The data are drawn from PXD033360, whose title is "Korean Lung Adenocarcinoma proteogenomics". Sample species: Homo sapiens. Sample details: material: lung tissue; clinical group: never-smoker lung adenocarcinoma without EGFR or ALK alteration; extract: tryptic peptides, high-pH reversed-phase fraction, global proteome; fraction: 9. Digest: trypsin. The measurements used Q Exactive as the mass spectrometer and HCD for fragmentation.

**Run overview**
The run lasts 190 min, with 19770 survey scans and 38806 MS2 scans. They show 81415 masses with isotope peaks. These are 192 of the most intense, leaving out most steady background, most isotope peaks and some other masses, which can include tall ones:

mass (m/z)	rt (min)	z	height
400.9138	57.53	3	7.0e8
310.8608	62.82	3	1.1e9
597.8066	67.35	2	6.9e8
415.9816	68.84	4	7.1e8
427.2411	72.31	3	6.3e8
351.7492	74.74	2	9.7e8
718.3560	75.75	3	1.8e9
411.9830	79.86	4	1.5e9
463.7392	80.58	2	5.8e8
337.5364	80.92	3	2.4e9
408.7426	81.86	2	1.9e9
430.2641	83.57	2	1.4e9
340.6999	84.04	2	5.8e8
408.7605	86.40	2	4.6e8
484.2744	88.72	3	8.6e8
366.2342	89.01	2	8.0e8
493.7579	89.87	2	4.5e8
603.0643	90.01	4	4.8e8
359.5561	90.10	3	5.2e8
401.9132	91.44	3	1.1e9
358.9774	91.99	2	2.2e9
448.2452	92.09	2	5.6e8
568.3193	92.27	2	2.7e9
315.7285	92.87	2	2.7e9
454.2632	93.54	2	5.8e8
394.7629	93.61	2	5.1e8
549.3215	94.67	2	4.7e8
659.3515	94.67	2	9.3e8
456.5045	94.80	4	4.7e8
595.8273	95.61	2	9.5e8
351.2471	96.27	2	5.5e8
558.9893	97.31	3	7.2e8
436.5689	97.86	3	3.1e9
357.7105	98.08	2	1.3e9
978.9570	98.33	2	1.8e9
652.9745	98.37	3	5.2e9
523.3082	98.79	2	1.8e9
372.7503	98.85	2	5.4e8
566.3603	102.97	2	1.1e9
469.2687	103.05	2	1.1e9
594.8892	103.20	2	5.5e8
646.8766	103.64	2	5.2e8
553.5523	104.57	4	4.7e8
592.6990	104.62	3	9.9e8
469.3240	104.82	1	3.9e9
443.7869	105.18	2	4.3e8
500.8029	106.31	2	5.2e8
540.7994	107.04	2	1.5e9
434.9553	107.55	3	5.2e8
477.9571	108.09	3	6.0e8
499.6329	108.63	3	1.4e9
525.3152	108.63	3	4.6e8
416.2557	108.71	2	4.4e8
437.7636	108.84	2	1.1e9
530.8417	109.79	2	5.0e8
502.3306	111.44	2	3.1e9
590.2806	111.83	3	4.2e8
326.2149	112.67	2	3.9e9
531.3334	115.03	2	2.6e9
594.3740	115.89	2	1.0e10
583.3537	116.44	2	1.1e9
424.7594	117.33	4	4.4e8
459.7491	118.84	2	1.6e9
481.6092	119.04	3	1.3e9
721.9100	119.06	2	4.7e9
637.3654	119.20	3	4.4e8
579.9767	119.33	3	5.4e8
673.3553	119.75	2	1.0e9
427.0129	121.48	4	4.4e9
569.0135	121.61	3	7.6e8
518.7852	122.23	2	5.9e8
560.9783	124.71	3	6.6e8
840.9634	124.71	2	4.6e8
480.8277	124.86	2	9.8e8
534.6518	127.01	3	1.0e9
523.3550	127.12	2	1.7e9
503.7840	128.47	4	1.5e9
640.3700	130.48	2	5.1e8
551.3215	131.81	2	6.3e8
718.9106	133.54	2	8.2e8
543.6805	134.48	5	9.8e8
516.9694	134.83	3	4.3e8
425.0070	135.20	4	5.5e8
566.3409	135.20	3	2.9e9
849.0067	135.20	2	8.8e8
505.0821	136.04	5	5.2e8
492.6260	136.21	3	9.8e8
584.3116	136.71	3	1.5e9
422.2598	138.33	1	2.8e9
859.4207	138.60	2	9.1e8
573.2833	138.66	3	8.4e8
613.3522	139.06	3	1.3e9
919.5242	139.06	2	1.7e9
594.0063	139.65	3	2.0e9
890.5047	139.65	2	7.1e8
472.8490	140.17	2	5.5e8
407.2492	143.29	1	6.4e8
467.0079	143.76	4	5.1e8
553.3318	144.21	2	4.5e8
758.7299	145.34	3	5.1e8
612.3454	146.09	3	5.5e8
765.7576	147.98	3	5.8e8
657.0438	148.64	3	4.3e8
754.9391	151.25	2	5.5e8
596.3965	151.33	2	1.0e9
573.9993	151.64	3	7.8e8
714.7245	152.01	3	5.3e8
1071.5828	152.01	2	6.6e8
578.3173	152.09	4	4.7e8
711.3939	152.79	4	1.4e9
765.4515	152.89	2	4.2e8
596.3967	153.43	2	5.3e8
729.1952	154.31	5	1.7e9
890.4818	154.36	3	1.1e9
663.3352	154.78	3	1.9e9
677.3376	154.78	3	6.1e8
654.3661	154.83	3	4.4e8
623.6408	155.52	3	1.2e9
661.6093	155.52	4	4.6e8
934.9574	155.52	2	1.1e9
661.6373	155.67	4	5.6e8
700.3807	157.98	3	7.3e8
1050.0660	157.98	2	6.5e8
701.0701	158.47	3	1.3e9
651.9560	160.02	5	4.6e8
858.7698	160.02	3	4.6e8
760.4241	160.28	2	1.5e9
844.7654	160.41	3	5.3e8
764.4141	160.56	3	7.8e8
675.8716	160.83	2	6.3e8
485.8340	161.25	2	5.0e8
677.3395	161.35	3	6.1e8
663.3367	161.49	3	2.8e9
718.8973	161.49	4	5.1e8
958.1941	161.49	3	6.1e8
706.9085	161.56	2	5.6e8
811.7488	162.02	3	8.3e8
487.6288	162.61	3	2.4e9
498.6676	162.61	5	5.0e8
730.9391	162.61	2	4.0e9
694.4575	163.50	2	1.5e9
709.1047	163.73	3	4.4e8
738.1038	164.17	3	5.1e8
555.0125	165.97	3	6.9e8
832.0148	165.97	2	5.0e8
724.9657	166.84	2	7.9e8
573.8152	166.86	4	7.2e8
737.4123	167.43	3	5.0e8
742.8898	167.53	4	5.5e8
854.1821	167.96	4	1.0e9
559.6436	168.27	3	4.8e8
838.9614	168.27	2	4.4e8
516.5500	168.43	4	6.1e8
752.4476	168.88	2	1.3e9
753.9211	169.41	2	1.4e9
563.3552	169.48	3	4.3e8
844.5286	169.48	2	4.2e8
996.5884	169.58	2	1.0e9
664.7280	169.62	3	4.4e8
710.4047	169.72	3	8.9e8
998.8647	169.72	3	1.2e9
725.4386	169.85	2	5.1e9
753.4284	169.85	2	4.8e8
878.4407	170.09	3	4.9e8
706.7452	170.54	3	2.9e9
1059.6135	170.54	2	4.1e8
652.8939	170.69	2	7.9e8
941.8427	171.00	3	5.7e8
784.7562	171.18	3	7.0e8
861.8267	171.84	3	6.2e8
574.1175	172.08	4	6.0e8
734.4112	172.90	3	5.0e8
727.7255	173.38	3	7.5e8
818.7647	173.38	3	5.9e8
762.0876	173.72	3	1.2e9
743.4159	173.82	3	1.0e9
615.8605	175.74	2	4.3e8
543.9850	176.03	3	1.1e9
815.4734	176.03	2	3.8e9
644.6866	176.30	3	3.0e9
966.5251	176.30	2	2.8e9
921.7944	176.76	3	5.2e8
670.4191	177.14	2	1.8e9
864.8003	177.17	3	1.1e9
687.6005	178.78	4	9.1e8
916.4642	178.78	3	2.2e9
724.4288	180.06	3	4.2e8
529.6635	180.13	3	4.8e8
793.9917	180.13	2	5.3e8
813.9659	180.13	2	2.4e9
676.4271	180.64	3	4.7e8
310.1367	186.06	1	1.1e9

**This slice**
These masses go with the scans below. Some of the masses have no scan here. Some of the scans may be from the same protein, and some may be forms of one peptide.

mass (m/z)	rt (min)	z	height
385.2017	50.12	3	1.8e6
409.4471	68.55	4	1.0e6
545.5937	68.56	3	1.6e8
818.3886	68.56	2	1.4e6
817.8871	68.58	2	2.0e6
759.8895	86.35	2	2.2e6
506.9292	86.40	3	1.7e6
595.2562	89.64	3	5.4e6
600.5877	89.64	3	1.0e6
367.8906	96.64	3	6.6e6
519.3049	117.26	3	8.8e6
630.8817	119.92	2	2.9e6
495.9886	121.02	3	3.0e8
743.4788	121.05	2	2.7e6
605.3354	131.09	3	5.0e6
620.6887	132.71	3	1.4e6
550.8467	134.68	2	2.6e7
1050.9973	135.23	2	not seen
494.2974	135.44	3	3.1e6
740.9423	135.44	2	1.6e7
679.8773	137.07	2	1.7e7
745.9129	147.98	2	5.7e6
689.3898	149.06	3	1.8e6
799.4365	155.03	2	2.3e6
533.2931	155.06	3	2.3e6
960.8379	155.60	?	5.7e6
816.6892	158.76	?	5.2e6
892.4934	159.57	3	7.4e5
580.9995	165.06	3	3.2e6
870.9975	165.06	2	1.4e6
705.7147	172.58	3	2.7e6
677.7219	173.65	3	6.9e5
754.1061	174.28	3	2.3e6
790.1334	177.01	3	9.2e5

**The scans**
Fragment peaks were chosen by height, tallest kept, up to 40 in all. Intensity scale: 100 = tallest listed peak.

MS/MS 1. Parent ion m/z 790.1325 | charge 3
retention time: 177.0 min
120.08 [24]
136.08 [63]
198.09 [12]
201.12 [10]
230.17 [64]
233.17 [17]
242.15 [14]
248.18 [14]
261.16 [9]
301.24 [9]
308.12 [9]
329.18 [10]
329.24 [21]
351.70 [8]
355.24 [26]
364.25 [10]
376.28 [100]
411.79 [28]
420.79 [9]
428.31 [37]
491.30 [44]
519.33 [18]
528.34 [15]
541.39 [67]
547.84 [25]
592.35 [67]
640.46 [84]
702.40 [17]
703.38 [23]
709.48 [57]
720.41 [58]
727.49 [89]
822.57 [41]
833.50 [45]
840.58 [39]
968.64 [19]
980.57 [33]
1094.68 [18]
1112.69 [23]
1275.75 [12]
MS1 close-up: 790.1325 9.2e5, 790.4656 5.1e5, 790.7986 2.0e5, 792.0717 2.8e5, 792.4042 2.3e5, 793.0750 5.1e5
Best match: [TMT6plex]-VVLVSLQSGYLFIQTDK[TMT6plex], 99%
Peaks accounted for: 120.08 -> F immonium | 136.08 -> Y immonium | 201.12 -> internal-SL | 230.17 -> cleaved tag | 233.17 -> internal-LF-CO | 242.15 -> internal-LQ | 261.16 -> internal-LF | 301.24 -> a1 | 308.12 -> internal-SGY | 329.18 -> internal-SLQ | 329.24 -> b1 | 351.70 -> y4-H2O 2+ | 376.28 -> y1 | 428.31 -> b2 | 491.30 -> y2 | 541.39 -> b3 | 592.35 -> y3 | 640.46 -> b4 | 702.40 -> y4-H2O | 703.38 -> y4-NH3 | 709.48 -> b5-H2O | 720.41 -> y4 | 727.49 -> b5 | 822.57 -> b6-H2O | 833.50 -> y5 | 840.58 -> b6 | 968.64 -> b7 | 980.57 -> y6 | 1094.68 -> b9-H2O | 1112.69 -> b9 | 1275.75 -> b10

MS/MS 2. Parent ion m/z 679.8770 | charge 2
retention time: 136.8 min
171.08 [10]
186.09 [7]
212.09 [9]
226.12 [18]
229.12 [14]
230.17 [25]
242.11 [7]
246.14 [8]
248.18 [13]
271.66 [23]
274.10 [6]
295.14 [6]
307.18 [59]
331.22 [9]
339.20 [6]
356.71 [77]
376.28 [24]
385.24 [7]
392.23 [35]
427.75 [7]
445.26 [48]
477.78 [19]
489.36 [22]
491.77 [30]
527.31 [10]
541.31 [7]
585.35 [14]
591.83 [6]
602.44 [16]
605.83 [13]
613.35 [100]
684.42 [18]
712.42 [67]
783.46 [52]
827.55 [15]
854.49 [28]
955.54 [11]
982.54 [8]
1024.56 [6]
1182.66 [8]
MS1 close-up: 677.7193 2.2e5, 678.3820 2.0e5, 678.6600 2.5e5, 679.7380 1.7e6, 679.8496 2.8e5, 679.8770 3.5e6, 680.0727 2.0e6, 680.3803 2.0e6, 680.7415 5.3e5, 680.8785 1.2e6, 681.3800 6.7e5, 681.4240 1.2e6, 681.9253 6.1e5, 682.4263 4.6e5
Best match: [TMT6plex]-TNPAVAATSANL, 99%
Peaks accounted for: 229.12 -> y2-NH3 | 230.17 -> cleaved tag | 246.14 -> y2 | 331.22 -> b1 | 339.20 -> internal-PAVA | 445.26 -> b2 | 585.35 -> a4 | 613.35 -> b4 | 684.42 -> a5 | 712.42 -> b5 | 783.46 -> b6 | 854.49 -> b7 | 955.54 -> b8 | 1024.56 -> b9-H2O

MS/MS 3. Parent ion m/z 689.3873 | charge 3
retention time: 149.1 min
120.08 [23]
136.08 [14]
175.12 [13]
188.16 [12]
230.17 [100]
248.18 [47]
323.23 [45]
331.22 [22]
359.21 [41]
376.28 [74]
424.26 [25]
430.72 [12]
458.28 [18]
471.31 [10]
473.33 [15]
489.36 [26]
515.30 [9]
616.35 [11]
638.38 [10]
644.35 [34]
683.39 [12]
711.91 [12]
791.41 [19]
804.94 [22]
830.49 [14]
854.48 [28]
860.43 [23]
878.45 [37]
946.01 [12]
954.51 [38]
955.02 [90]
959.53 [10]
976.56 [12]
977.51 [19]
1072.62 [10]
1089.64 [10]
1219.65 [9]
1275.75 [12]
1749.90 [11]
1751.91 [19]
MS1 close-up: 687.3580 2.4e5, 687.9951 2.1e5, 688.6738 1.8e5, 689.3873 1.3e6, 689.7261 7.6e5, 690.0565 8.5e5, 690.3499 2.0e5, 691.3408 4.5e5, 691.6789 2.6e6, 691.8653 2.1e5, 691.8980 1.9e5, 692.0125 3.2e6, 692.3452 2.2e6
Best match: [TMT6plex]-EVGEFSVLESDRLK[TMT6plex], 99%
Peaks accounted for: 120.08 -> F immonium | 230.17 -> cleaved tag | 323.23 -> y3 2+ | 331.22 -> a1 | 359.21 -> b1 | 376.28 -> y1 | 424.26 -> y5 2+ | 458.28 -> b2 | 489.36 -> y2 | 515.30 -> b3 | 616.35 -> a4 | 638.38 -> y9 2+ | 644.35 -> b4 | 683.39 -> prec-H2O 3+ | 711.91 -> y10 2+ | 791.41 -> b5 | 804.94 -> y12 2+ | 830.49 -> y5-NH3 | 854.48 -> y13 2+ | 860.43 -> b6-H2O | 878.45 -> b6 | 959.53 -> y6-NH3 | 976.56 -> y6 | 977.51 -> b7 | 1072.62 -> y7-NH3 | 1089.64 -> y7 | 1219.65 -> b9 | 1275.75 -> y9

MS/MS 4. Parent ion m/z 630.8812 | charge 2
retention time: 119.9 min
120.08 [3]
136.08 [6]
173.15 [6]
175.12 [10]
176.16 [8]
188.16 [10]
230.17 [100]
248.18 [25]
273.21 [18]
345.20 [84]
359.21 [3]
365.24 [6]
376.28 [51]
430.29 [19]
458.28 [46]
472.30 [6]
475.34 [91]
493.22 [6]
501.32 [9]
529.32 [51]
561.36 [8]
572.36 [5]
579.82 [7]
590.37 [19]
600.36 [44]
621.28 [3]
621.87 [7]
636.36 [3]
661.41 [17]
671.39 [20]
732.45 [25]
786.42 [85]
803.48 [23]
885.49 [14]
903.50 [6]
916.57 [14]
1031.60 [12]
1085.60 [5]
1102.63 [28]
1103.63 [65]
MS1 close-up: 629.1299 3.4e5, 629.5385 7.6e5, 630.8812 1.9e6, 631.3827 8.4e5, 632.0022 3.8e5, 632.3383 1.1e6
Best match: [TMT6plex]-DLAAADVK[TMT6plex], 99%
Peaks accounted for: 230.17 -> cleaved tag | 345.20 -> b1 | 376.28 -> y1 | 430.29 -> a2 | 458.28 -> b2 | 475.34 -> y2 | 501.32 -> a3 | 529.32 -> b3 | 572.36 -> y3-H2O | 590.37 -> y3 | 600.36 -> b4 | 621.87 -> prec-H2O 2+ | 661.41 -> y4 | 671.39 -> b5 | 732.45 -> y5 | 786.42 -> b6 | 803.48 -> y6 | 885.49 -> b7 | 916.57 -> y7

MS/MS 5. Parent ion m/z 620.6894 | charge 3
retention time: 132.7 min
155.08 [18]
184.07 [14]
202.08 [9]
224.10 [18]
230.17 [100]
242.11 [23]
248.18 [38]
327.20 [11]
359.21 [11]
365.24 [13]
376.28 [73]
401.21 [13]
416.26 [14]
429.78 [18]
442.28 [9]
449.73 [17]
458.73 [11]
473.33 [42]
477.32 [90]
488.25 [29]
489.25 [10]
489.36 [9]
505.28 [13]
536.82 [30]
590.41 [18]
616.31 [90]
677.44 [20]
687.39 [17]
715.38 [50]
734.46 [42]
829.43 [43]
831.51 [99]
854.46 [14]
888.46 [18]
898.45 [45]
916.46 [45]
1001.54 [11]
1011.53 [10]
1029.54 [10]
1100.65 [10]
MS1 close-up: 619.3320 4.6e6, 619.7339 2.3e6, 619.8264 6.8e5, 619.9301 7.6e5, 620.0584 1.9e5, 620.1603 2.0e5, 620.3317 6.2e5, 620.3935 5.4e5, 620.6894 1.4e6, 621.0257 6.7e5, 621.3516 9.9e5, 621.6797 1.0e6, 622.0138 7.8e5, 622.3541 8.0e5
Best match: [TMT6plex]-EEQVNSLPGSITK[TMT6plex], 99%
Peaks accounted for: 155.08 -> internal-PG | 184.07 -> internal-NS-H2O | 202.08 -> internal-NS | 224.10 -> internal-PGS-H2O | 230.17 -> cleaved tag | 242.11 -> internal-PGS | 359.21 -> b1 | 376.28 -> y1 | 416.26 -> y6 2+ | 477.32 -> y2 | 488.25 -> b2 | 590.41 -> y3 | 616.31 -> b3 | 677.44 -> y4 | 687.39 -> a4 | 715.38 -> b4 | 734.46 -> y5 | 829.43 -> b5 | 831.51 -> y6 | 888.46 -> a6 | 898.45 -> b6-H2O | 916.46 -> b6 | 1001.54 -> a7 | 1011.53 -> b7-H2O | 1029.54 -> b7

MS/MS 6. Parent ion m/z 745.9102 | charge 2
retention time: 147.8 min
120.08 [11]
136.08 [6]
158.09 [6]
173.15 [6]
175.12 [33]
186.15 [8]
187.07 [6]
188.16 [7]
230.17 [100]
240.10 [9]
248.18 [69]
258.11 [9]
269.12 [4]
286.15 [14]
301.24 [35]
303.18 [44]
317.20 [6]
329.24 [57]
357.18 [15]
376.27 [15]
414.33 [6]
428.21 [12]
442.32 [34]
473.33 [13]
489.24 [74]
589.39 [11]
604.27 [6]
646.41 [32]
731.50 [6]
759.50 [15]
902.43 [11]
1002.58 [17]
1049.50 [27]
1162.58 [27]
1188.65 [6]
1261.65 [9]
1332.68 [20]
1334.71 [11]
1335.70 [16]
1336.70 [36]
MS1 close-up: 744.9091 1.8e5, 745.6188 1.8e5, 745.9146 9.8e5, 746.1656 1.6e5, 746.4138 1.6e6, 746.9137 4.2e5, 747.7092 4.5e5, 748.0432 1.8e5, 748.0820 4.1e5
Best match: [TMT6plex]-VIFGIQDGEQR, 99%
Peaks accounted for: 120.08 -> F immonium | 158.09 -> y1-NH3 | 175.12 -> y1 | 187.07 -> internal-GE | 230.17 -> cleaved tag | 240.10 -> internal-EQ-H2O | 258.11 -> internal-EQ | 286.15 -> y2-NH3 | 301.24 -> a1 | 303.18 -> y2 | 329.24 -> b1 | 357.18 -> internal-IQD | 414.33 -> a2 | 442.32 -> b2 | 489.24 -> y4 | 589.39 -> b3 | 604.27 -> y5 | 646.41 -> b4 | 731.50 -> a5 | 759.50 -> b5 | 902.43 -> y8 | 1002.58 -> b7 | 1049.50 -> y9 | 1162.58 -> y10 | 1188.65 -> b9

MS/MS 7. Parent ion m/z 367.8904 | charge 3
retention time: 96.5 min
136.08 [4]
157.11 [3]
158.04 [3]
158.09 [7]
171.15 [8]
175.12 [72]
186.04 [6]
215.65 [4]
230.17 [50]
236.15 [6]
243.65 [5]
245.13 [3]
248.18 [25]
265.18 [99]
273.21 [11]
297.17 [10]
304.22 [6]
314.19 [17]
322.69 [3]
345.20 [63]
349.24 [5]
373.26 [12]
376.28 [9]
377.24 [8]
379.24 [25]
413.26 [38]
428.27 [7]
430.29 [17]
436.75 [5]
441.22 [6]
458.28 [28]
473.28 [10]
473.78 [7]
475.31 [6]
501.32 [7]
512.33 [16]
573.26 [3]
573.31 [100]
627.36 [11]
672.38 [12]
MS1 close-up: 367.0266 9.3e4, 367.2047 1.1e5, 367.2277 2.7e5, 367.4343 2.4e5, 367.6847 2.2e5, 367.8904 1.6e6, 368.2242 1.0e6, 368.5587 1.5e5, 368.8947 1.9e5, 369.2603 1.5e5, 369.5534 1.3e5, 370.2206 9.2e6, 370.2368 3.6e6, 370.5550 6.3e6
Best match: [TMT6plex]-DLDVVRR, 99%
Peaks accounted for: 157.11 -> y1-H2O | 158.09 -> y1-NH3 | 175.12 -> y1 | 215.65 -> y3 2+ | 230.17 -> cleaved tag | 265.18 -> y4 2+ | 314.19 -> y2-NH3 | 322.69 -> y5 2+ | 345.20 -> b1 | 379.24 -> y6 2+ | 413.26 -> y3-NH3 | 430.29 -> y3 | 458.28 -> b2 | 512.33 -> y4-NH3 | 573.31 -> b3 | 627.36 -> y5-NH3 | 672.38 -> b4

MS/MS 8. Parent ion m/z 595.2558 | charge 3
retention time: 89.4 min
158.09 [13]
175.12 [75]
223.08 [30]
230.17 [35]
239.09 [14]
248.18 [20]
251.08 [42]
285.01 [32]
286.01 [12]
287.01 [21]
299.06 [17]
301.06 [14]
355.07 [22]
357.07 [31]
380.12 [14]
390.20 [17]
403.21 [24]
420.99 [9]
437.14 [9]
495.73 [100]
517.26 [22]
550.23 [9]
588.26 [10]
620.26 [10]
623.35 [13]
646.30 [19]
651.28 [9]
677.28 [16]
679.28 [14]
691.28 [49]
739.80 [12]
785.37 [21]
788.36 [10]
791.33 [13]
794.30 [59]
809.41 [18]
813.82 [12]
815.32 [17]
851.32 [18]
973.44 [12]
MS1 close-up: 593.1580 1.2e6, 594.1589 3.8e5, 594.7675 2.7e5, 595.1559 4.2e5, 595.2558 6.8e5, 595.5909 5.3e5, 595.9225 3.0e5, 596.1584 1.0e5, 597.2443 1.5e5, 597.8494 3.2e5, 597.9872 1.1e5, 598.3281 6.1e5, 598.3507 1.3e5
Best match: [TMT6plex]-C[Carbamidomethyl]C[Carbamidomethyl]EDGMRENPMR, 99%
Peaks accounted for: 158.09 -> y1-NH3 | 175.12 -> y1 | 230.17 -> cleaved tag | 390.20 -> b1 | 403.21 -> y3 | 495.73 -> y8 2+ | 517.26 -> y4 | 550.23 -> b2 | 646.30 -> y5 | 651.28 -> a3 | 679.28 -> b3 | 691.28 -> b9 2+ | 739.80 -> b10 2+ | 785.37 -> y6-NH3 | 794.30 -> b4 | 851.32 -> b5 | 973.44 -> y8-NH3

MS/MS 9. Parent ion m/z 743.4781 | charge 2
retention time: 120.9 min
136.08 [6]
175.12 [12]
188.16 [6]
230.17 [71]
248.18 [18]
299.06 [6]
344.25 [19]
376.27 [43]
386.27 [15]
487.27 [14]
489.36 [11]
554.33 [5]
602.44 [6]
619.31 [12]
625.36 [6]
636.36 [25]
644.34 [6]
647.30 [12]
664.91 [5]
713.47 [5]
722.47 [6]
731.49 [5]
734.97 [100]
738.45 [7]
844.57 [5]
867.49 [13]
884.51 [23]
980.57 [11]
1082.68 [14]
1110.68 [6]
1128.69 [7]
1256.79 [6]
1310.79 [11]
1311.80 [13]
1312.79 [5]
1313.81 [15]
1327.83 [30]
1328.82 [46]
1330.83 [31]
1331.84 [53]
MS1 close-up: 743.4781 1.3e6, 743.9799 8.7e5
Best match: [TMT6plex]-RQGALELIK[TMT6plex], 99%
Peaks accounted for: 230.17 -> cleaved tag | 376.27 -> y1 | 386.27 -> b1 | 489.36 -> y2 | 554.33 -> b3-NH3 | 602.44 -> y3 | 625.36 -> b4-NH3 | 731.49 -> y4 | 734.97 -> prec-NH3 2+ | 738.45 -> b5-NH3 | 844.57 -> y5 | 867.49 -> b6-NH3 | 884.51 -> b6 | 980.57 -> b7-NH3 | 1082.68 -> y8-H2O | 1110.68 -> b8

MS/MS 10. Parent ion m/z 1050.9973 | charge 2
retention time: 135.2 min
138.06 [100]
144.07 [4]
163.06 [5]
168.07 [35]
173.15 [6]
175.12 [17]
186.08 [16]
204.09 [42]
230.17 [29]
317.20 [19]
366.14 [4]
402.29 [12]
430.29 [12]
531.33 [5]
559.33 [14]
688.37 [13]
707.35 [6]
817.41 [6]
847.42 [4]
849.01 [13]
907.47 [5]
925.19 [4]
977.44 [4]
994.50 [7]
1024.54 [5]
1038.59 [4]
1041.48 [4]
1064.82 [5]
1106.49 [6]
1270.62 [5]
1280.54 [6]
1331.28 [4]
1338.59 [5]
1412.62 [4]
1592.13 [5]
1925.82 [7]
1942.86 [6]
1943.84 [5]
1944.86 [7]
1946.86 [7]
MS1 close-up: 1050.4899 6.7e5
Best match: [TMT6plex]-SLEEEC[Carbamidomethyl]ESSLC[Carbamidomethyl]TSALR via the M+1 peak, 99%
Peaks accounted for: 175.12 -> y1 | 230.17 -> cleaved tag | 317.20 -> b1 | 402.29 -> a2 | 430.29 -> b2 | 531.33 -> a3 | 559.33 -> b3 | 688.37 -> b4 | 707.35 -> y6 | 817.41 -> b5 | 907.47 -> y8 | 977.44 -> b6 | 994.50 -> y9 | 1041.48 -> prec-H2O 2+ | 1106.49 -> b7 | 1280.54 -> b9 | 1412.62 -> y12

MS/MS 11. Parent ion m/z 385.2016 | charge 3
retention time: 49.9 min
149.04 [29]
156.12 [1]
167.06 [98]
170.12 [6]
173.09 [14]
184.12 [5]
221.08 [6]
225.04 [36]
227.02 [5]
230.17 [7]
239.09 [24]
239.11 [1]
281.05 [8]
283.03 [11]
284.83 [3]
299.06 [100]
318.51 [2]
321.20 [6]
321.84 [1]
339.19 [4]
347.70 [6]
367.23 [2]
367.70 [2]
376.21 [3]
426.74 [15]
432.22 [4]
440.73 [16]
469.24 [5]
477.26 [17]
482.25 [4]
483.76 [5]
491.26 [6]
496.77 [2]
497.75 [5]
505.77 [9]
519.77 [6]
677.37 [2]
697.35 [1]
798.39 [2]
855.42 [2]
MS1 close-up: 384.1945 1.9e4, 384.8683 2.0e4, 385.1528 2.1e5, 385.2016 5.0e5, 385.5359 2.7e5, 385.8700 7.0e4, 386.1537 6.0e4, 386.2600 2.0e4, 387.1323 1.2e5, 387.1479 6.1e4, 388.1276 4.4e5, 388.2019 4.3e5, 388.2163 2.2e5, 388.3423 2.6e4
Best match: not identified

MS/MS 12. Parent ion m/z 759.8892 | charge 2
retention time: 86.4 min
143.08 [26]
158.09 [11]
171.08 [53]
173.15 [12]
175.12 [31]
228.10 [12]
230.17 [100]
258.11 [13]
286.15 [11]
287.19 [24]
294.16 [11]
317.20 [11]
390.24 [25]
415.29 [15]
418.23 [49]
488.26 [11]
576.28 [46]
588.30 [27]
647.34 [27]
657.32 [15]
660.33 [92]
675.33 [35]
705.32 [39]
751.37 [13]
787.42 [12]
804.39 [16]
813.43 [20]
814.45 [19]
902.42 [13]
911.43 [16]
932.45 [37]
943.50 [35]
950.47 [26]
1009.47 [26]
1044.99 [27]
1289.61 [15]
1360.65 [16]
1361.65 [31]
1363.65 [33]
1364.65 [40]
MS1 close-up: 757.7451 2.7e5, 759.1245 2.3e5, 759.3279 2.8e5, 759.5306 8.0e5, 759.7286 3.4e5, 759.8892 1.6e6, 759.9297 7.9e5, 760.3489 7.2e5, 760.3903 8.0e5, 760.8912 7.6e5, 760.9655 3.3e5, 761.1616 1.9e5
Best match: [TMT6plex]-SGSDEVQVGQQR, 99%
Peaks accounted for: 158.09 -> y1-NH3 | 175.12 -> y1 | 230.17 -> cleaved tag | 286.15 -> y2-NH3 | 317.20 -> b1 | 488.26 -> y4 | 576.28 -> b4 | 705.32 -> b5 | 751.37 -> prec-NH3 2+ | 804.39 -> b6 | 814.45 -> y7 | 932.45 -> b7 | 943.50 -> y8

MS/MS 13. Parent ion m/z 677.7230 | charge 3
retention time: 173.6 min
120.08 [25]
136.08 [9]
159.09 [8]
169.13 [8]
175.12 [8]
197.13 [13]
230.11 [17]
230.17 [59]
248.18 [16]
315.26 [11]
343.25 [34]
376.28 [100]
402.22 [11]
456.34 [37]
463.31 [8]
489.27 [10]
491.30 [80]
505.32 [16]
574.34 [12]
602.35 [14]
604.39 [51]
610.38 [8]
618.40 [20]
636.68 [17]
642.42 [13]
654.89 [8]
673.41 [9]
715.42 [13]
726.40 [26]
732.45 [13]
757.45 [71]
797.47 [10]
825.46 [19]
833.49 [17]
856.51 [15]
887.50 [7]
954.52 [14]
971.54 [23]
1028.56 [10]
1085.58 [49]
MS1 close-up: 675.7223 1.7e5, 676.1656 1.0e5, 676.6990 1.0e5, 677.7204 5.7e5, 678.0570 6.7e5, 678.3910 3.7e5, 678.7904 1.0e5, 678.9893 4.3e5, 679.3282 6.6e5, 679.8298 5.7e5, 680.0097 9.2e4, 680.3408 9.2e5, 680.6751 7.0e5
Best match: [TMT6plex]-LLWDVDGGLTQIDK[TMT6plex], 99%
Peaks accounted for: 159.09 -> W immonium | 230.11 -> internal-TQ | 230.17 -> cleaved tag | 315.26 -> a1 | 343.25 -> b1 | 376.28 -> y1 | 456.34 -> b2 | 491.30 -> y2 | 604.39 -> y3 | 642.42 -> b3 | 715.42 -> y4-NH3 | 732.45 -> y4 | 757.45 -> b4 | 833.49 -> y5 | 856.51 -> b5 | 971.54 -> b6 | 1028.56 -> b7 | 1085.58 -> b8

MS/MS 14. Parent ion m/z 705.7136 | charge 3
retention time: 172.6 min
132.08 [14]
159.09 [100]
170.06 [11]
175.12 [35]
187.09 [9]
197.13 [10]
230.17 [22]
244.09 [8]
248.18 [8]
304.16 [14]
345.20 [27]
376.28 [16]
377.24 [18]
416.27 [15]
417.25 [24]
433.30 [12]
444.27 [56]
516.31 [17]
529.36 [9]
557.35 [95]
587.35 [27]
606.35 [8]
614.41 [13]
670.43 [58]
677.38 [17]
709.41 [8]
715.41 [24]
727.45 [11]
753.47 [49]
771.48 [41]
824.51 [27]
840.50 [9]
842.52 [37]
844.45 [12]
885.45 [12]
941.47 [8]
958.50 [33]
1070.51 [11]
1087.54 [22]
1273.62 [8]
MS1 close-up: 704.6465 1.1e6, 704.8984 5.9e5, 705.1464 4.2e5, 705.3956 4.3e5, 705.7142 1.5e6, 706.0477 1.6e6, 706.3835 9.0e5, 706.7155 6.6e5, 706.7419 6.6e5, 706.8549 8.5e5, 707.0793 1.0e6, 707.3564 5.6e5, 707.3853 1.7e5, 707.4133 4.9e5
Best match: [TMT6plex]-DVLLTAWENEQAVIER, 99%
Peaks accounted for: 159.09 -> W immonium | 175.12 -> y1 | 230.17 -> cleaved tag | 244.09 -> internal-EN | 304.16 -> y2 | 345.20 -> b1 | 416.27 -> a2 | 417.25 -> y3 | 444.27 -> b2 | 516.31 -> y4 | 529.36 -> a3 | 557.35 -> b3 | 587.35 -> y5 | 670.43 -> b4 | 715.41 -> y6 | 753.47 -> b5-H2O | 771.48 -> b5 | 824.51 -> b6-H2O | 842.52 -> b6 | 844.45 -> y7 | 941.47 -> y8-NH3 | 958.50 -> y8 | 1070.51 -> y9-NH3 | 1087.54 -> y9 | 1273.62 -> y10

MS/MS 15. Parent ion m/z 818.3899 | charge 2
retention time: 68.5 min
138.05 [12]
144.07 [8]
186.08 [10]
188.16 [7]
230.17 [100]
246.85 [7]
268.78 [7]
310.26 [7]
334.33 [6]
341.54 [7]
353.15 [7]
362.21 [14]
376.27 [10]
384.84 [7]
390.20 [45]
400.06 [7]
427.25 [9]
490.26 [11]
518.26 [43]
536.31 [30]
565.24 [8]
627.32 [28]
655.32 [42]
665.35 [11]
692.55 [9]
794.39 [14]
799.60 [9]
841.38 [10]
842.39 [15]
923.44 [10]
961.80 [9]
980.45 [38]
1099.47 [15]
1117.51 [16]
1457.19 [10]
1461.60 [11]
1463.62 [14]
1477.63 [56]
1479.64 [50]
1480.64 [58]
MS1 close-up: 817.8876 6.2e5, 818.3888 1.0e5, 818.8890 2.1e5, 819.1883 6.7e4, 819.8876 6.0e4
Best match: [TMT6plex]-C[Carbamidomethyl]QHGEEEC[Carbamidomethyl]K[TMT6plex] via the M+1 peak, 99%
Peaks accounted for: 230.17 -> cleaved tag | 362.21 -> a1 | 376.27 -> y1 | 390.20 -> b1 | 490.26 -> a2 | 518.26 -> b2 | 536.31 -> y2 | 627.32 -> a3 | 655.32 -> b3 | 665.35 -> y3 | 794.39 -> y4 | 841.38 -> b5 | 842.39 -> b5 isotope | 923.44 -> y5 | 980.45 -> y6 | 1099.47 -> b7 | 1117.51 -> y7

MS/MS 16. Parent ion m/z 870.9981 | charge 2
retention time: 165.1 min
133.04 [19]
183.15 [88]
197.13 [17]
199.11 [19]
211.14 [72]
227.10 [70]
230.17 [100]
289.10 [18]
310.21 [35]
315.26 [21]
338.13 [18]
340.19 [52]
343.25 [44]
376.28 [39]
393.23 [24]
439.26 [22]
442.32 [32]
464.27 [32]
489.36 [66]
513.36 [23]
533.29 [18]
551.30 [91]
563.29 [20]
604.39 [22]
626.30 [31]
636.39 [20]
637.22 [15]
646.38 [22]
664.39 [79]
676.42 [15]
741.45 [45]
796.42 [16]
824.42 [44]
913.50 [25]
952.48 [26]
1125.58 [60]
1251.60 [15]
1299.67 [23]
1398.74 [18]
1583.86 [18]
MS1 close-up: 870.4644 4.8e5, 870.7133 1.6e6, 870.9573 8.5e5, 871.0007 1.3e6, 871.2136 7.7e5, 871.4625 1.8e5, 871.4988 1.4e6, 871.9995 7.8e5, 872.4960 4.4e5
Best match: [TMT6plex]-LVAYYTLIGASGQR, 90%
Peaks accounted for: 230.17 -> cleaved tag | 315.26 -> a1 | 343.25 -> b1 | 442.32 -> b2 | 513.36 -> b3 | 533.29 -> y10 2+ | 676.42 -> b4 | 1299.67 -> y12 | 1398.74 -> y13

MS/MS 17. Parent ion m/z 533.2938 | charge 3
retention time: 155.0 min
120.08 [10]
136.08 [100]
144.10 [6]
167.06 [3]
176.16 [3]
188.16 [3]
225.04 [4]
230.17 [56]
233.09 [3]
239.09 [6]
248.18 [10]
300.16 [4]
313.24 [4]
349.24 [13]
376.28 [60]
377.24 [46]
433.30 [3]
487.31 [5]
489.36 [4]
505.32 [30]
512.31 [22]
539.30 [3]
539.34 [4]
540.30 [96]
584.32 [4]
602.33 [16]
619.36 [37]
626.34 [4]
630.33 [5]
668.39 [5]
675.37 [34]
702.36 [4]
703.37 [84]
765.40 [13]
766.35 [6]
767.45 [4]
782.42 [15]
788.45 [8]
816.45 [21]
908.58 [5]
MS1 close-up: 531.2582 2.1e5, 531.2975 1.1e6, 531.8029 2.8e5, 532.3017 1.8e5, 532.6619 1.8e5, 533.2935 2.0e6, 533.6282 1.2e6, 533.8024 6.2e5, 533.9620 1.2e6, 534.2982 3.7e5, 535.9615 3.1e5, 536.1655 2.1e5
Best match: [TMT6plex]-FYYIYNEK[TMT6plex], 99%
Peaks accounted for: 120.08 -> F immonium | 136.08 -> Y immonium | 230.17 -> cleaved tag | 349.24 -> a1 | 376.28 -> y1 | 377.24 -> b1 | 487.31 -> y2-H2O | 505.32 -> y2 | 512.31 -> a2 | 540.30 -> b2 | 602.33 -> y3-NH3 | 619.36 -> y3 | 675.37 -> a3 | 703.37 -> b3 | 765.40 -> y4-NH3 | 782.42 -> y4 | 788.45 -> a4 | 816.45 -> b4

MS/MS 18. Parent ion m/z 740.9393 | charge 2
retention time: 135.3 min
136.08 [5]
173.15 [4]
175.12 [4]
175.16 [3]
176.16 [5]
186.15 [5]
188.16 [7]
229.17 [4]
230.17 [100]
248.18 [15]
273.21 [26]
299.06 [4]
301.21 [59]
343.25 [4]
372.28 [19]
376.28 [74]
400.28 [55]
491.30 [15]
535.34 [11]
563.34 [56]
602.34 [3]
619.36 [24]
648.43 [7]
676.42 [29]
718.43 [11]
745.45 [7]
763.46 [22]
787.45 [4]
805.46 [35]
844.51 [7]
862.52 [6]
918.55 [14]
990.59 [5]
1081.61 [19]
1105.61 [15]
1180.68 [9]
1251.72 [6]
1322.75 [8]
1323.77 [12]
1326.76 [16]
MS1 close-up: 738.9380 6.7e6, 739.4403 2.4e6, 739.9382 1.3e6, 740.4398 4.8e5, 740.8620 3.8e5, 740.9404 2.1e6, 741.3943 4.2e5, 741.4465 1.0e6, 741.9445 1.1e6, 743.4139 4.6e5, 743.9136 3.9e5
Best match: [TMT6plex]-AVYISVQDK[TMT6plex], 99%
Peaks accounted for: 136.08 -> Y immonium | 230.17 -> cleaved tag | 273.21 -> a1 | 301.21 -> b1 | 372.28 -> a2 | 376.28 -> y1 | 400.28 -> b2 | 491.30 -> y2 | 535.34 -> a3 | 563.34 -> b3 | 602.34 -> y3-NH3 | 619.36 -> y3 | 648.43 -> a4 | 676.42 -> b4 | 718.43 -> y4 | 745.45 -> b5-H2O | 763.46 -> b5 | 787.45 -> y5-H2O | 805.46 -> y5 | 844.51 -> b6-H2O | 862.52 -> b6 | 918.55 -> y6 | 990.59 -> b7 | 1081.61 -> y7 | 1105.61 -> b8 | 1180.68 -> y8

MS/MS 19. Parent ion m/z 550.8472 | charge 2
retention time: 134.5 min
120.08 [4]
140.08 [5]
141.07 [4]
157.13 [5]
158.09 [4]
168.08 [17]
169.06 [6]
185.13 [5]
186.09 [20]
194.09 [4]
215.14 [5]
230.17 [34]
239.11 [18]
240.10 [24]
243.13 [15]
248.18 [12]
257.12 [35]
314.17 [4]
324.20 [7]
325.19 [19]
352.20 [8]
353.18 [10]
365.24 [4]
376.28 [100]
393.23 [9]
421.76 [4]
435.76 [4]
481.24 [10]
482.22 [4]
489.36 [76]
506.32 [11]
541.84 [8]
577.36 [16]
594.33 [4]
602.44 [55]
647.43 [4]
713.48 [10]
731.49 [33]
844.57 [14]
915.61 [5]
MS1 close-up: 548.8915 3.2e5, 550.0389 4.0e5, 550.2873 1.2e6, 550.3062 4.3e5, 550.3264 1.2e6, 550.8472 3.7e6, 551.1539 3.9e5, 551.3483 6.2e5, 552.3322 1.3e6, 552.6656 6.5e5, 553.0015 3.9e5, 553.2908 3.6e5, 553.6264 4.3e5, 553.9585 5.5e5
Against scan 9, this peptide measures about 385.26 Da lighter. Shared peaks include scan 9's y1, y2, y3, y4 and y5.
Best match: QGALELIK[TMT6plex], 99%
Peaks accounted for: 157.13 -> internal-AL-CO | 158.09 -> a2 | 168.08 -> b2-H2O | 169.06 -> b2-NH3 | 185.13 -> internal-AL | 186.09 -> b2 | 215.14 -> internal-LE-CO | 230.17 -> cleaved tag | 239.11 -> b3-H2O | 240.10 -> b3-NH3 | 243.13 -> internal-LE | 257.12 -> b3 | 314.17 -> internal-ALE | 352.20 -> b4-H2O | 353.18 -> b4-NH3 | 376.28 -> y1 | 481.24 -> b5-H2O | 482.22 -> b5-NH3 | 489.36 -> y2 | 541.84 -> prec-H2O 2+ | 594.33 -> b6-H2O | 602.44 -> y3 | 713.48 -> y4-H2O | 731.49 -> y4 | 844.57 -> y5 | 915.61 -> y6

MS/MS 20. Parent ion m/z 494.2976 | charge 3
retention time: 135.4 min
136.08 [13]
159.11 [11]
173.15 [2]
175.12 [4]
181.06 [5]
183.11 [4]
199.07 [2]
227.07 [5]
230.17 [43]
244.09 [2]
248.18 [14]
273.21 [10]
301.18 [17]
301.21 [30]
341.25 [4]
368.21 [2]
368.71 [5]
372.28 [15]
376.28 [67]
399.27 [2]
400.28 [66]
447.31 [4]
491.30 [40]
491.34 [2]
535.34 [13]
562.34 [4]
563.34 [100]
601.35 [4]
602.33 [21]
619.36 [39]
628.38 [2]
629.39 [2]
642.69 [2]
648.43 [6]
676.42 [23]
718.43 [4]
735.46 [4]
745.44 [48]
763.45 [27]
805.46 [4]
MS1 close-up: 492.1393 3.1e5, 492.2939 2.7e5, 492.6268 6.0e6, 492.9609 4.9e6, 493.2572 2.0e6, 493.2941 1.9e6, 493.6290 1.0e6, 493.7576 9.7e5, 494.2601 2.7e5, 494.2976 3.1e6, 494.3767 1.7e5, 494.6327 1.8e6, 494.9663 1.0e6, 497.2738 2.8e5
The same neutral mass as scan 18, at another charge and at about the same time. Recurring here: that scan's b3, b4, b5, y1, y2, y3, y4 and y5.
Best match: [TMT6plex]-AVYISVQDK[TMT6plex], 99%
Peaks accounted for: 136.08 -> Y immonium | 230.17 -> cleaved tag | 244.09 -> internal-QD | 273.21 -> a1 | 301.18 -> y3-H2O 2+ | 301.21 -> b1 | 372.28 -> a2 | 376.28 -> y1 | 400.28 -> b2 | 491.30 -> y2 | 535.34 -> a3 | 563.34 -> b3 | 601.35 -> y3-H2O | 602.33 -> y3-NH3 | 619.36 -> y3 | 648.43 -> a4 | 676.42 -> b4 | 718.43 -> y4 | 735.46 -> a5 | 745.44 -> b5-H2O | 763.45 -> b5 | 805.46 -> y5

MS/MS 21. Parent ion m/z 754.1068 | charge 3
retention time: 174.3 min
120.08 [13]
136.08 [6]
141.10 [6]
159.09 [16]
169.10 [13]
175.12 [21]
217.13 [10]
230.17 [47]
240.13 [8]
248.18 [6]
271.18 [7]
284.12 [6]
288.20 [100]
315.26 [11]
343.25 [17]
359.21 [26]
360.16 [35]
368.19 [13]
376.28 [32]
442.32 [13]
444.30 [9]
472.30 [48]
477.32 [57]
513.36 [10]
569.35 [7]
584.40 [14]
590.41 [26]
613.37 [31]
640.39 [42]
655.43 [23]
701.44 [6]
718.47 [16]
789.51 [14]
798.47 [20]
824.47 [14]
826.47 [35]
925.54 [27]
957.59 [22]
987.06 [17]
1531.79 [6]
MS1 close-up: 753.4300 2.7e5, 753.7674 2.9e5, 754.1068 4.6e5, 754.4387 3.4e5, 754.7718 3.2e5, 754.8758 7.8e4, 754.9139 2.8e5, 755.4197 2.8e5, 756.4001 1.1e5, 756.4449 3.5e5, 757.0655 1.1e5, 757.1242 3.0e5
Best match: [TMT6plex]-LVAAAVQAFYLRDPIDLR, 90%
Peaks accounted for: 120.08 -> F immonium | 136.08 -> Y immonium | 175.12 -> y1 | 230.17 -> cleaved tag | 271.18 -> y2-NH3 | 288.20 -> y2 | 315.26 -> a1 | 343.25 -> b1 | 442.32 -> b2 | 513.36 -> b3 | 584.40 -> b4 | 613.37 -> y5 | 655.43 -> b5 | 824.47 -> b13 2+ | 987.06 -> b16 2+

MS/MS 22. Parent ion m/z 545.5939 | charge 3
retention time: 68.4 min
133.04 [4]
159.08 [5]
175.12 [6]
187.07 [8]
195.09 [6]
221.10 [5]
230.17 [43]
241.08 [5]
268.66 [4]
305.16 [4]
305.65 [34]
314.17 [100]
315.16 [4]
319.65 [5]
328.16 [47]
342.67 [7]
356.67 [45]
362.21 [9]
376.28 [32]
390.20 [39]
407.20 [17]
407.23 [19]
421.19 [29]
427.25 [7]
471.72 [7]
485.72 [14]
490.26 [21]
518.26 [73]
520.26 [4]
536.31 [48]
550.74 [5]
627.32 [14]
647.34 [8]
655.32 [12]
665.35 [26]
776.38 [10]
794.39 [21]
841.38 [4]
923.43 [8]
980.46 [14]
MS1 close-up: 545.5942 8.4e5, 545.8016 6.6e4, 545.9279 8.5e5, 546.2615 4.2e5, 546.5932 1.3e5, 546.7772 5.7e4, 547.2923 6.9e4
Best match: [TMT6plex]-C[Carbamidomethyl]QHGEEEC[Carbamidomethyl]K[TMT6plex], 99%
Peaks accounted for: 133.04 -> C(cam) immonium | 159.08 -> internal-GE-CO | 187.07 -> internal-GE | 195.09 -> internal-HG | 230.17 -> cleaved tag | 268.66 -> y2 2+ | 319.65 -> b3-NH3 2+ | 328.16 -> b3 2+ | 356.67 -> b4 2+ | 362.21 -> a1 | 376.28 -> y1 | 390.20 -> b1 | 421.19 -> b5 2+ | 485.72 -> b6 2+ | 490.26 -> a2 | 518.26 -> b2 | 536.31 -> y2 | 627.32 -> a3 | 647.34 -> y3-H2O | 655.32 -> b3 | 665.35 -> y3 | 776.38 -> y4-H2O | 794.39 -> y4 | 841.38 -> b5 | 923.43 -> y5 | 980.46 -> y6

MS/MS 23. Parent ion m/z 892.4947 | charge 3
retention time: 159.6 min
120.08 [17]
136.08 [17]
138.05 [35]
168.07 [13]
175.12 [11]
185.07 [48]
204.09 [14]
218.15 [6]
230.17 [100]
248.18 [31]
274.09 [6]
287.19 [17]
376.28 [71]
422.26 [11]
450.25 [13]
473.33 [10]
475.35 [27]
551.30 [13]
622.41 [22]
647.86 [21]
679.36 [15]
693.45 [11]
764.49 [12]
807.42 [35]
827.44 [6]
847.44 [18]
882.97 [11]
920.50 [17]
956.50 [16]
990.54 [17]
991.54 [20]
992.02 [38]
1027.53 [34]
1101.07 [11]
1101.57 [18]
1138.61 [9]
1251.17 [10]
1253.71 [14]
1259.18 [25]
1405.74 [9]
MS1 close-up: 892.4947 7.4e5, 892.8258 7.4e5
Best match: [TMT6plex]-GYTQQLAFRQPSSAFAAFVK[TMT6plex], 99%
Peaks accounted for: 120.08 -> F immonium | 136.08 -> Y immonium | 230.17 -> cleaved tag | 287.19 -> b1 | 376.28 -> y1 | 422.26 -> a2 | 450.25 -> b2 | 475.35 -> y2 | 551.30 -> b3 | 622.41 -> y3 | 647.86 -> b9 2+ | 679.36 -> b4 | 693.45 -> y4 | 764.49 -> y5 | 807.42 -> b5 | 847.44 -> b13 2+ | 882.97 -> b14 2+ | 920.50 -> b6 | 956.50 -> b15 2+ | 990.54 -> y16-NH3 2+ | 991.54 -> b7 | 992.02 -> b16 2+ | 1027.53 -> b17 2+ | 1101.07 -> b18 2+ | 1101.57 -> b18 2+ isotope | 1138.61 -> b8 | 1253.71 -> y10 | 1405.74 -> b10-NH3

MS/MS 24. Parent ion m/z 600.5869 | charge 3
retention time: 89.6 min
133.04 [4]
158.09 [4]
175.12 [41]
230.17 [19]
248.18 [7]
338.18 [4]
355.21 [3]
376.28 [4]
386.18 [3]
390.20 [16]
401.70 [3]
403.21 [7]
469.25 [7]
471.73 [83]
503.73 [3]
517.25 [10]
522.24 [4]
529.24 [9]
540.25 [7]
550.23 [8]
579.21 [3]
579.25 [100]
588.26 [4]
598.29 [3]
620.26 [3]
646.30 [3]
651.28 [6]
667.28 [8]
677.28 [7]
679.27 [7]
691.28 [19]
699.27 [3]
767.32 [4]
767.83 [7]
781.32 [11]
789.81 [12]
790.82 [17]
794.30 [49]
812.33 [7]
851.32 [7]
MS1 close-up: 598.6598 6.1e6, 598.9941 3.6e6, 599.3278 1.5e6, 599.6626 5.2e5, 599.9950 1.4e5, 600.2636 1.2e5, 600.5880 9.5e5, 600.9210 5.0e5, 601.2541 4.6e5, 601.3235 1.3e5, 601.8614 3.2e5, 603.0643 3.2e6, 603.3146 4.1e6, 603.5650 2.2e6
Compared with scan 8, this peptide measures about 15.99 Da heavier. The peaks in common include scan 8's b2, b3, b4, b5, y1, y3, y4 and y5. Shifted by that mass, divided by the ion's charge: scan 8's b9 2+ to 699.27, y8 2+ to 503.73.
Best match: [TMT6plex]-C[Carbamidomethyl]C[Carbamidomethyl]EDGM[Oxidation]RENPMR, 99%
Peaks accounted for: 133.04 -> C(cam) immonium | 158.09 -> y1-NH3 | 175.12 -> y1 | 230.17 -> cleaved tag | 386.18 -> y3-NH3 | 390.20 -> b1 | 401.70 -> y6 2+ | 403.21 -> y3 | 471.73 -> y8-CH4SO 2+ | 503.73 -> y8 2+ | 517.25 -> y4 | 522.24 -> a2 | 550.23 -> b2 | 579.25 -> prec-CH4SO 3+ | 646.30 -> y5 | 651.28 -> a3 | 679.27 -> b3 | 699.27 -> b9 2+ | 794.30 -> b4 | 851.32 -> b5

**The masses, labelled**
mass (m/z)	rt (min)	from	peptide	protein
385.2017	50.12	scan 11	not assigned	-
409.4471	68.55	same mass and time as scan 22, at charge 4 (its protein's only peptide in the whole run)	[TMT6plex]-C[Carbamidomethyl]QHGEEEC[Carbamidomethyl]K[TMT6plex]	IFI30 (rests on one peptide)
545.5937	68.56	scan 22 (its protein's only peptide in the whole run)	[TMT6plex]-C[Carbamidomethyl]QHGEEEC[Carbamidomethyl]K[TMT6plex]	IFI30 (rests on one peptide)
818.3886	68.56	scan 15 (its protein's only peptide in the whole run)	[TMT6plex]-C[Carbamidomethyl]QHGEEEC[Carbamidomethyl]K[TMT6plex] via the M+1 peak	IFI30 (rests on one peptide)
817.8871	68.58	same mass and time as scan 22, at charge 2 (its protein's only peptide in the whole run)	[TMT6plex]-C[Carbamidomethyl]QHGEEEC[Carbamidomethyl]K[TMT6plex]	IFI30 (rests on one peptide)
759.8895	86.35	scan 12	[TMT6plex]-SGSDEVQVGQQR	C3
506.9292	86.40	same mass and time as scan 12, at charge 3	[TMT6plex]-SGSDEVQVGQQR	C3
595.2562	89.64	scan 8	[TMT6plex]-C[Carbamidomethyl]C[Carbamidomethyl]EDGMRENPMR	C3
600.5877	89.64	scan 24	[TMT6plex]-C[Carbamidomethyl]C[Carbamidomethyl]EDGM[Oxidation]RENPMR	C3
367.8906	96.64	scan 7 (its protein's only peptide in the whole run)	[TMT6plex]-DLDVVRR	METTL22 (or a close relative) (rests on one peptide)
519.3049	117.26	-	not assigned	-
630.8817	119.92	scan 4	[TMT6plex]-DLAAADVK[TMT6plex]	SYTL2
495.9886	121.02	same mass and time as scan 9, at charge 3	[TMT6plex]-RQGALELIK[TMT6plex]	C3
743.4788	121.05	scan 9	[TMT6plex]-RQGALELIK[TMT6plex]	C3
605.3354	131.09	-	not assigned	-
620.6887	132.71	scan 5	[TMT6plex]-EEQVNSLPGSITK[TMT6plex]	C3
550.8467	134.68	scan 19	QGALELIK[TMT6plex]	C3
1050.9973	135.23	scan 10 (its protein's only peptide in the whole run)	[TMT6plex]-SLEEEC[Carbamidomethyl]ESSLC[Carbamidomethyl]TSALR via the M+1 peak	PPP1R21 (rests on one peptide)
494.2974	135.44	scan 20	[TMT6plex]-AVYISVQDK[TMT6plex]	PBDC1
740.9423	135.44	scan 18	[TMT6plex]-AVYISVQDK[TMT6plex]	PBDC1
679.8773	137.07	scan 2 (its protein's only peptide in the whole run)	[TMT6plex]-TNPAVAATSANL	MUC1 (rests on one peptide)
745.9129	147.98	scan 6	[TMT6plex]-VIFGIQDGEQR	C3
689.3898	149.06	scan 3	[TMT6plex]-EVGEFSVLESDRLK[TMT6plex]	SYTL2
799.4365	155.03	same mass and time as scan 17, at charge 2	[TMT6plex]-FYYIYNEK[TMT6plex]	C3
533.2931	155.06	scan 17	[TMT6plex]-FYYIYNEK[TMT6plex]	C3
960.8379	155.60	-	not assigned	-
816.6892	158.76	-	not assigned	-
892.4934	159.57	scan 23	[TMT6plex]-GYTQQLAFRQPSSAFAAFVK[TMT6plex]	C3
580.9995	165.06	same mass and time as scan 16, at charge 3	[TMT6plex]-LVAYYTLIGASGQR	C3
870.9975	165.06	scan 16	[TMT6plex]-LVAYYTLIGASGQR	C3
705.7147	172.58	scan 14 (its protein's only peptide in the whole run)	[TMT6plex]-DVLLTAWENEQAVIER	XPC (rests on one peptide)
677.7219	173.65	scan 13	[TMT6plex]-LLWDVDGGLTQIDK[TMT6plex]	PSMD2
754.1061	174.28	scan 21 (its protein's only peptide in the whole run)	[TMT6plex]-LVAAAVQAFYLRDPIDLR	ECD (rests on one peptide)
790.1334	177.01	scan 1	[TMT6plex]-VVLVSLQSGYLFIQTDK[TMT6plex]	C3

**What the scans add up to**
- Scans 1, 5, 6, 8, 9, 12, 16, 17, 19, 23 and 24: 10 peptides of Complement C3 (C3, P01024). These scans cover residues 120-136, 242-249, 271-281, 531-544, 693-704, 1042-1050, 1052-1071, 1159-1171 and 1571-1582 of its 1663 residues.
- Scans 3 and 4: 2 peptides of Synaptotagmin-like protein 2 (SYTL2, Q9HCH5). These scans cover residues 352-365 and 654-661 of its 934 residues.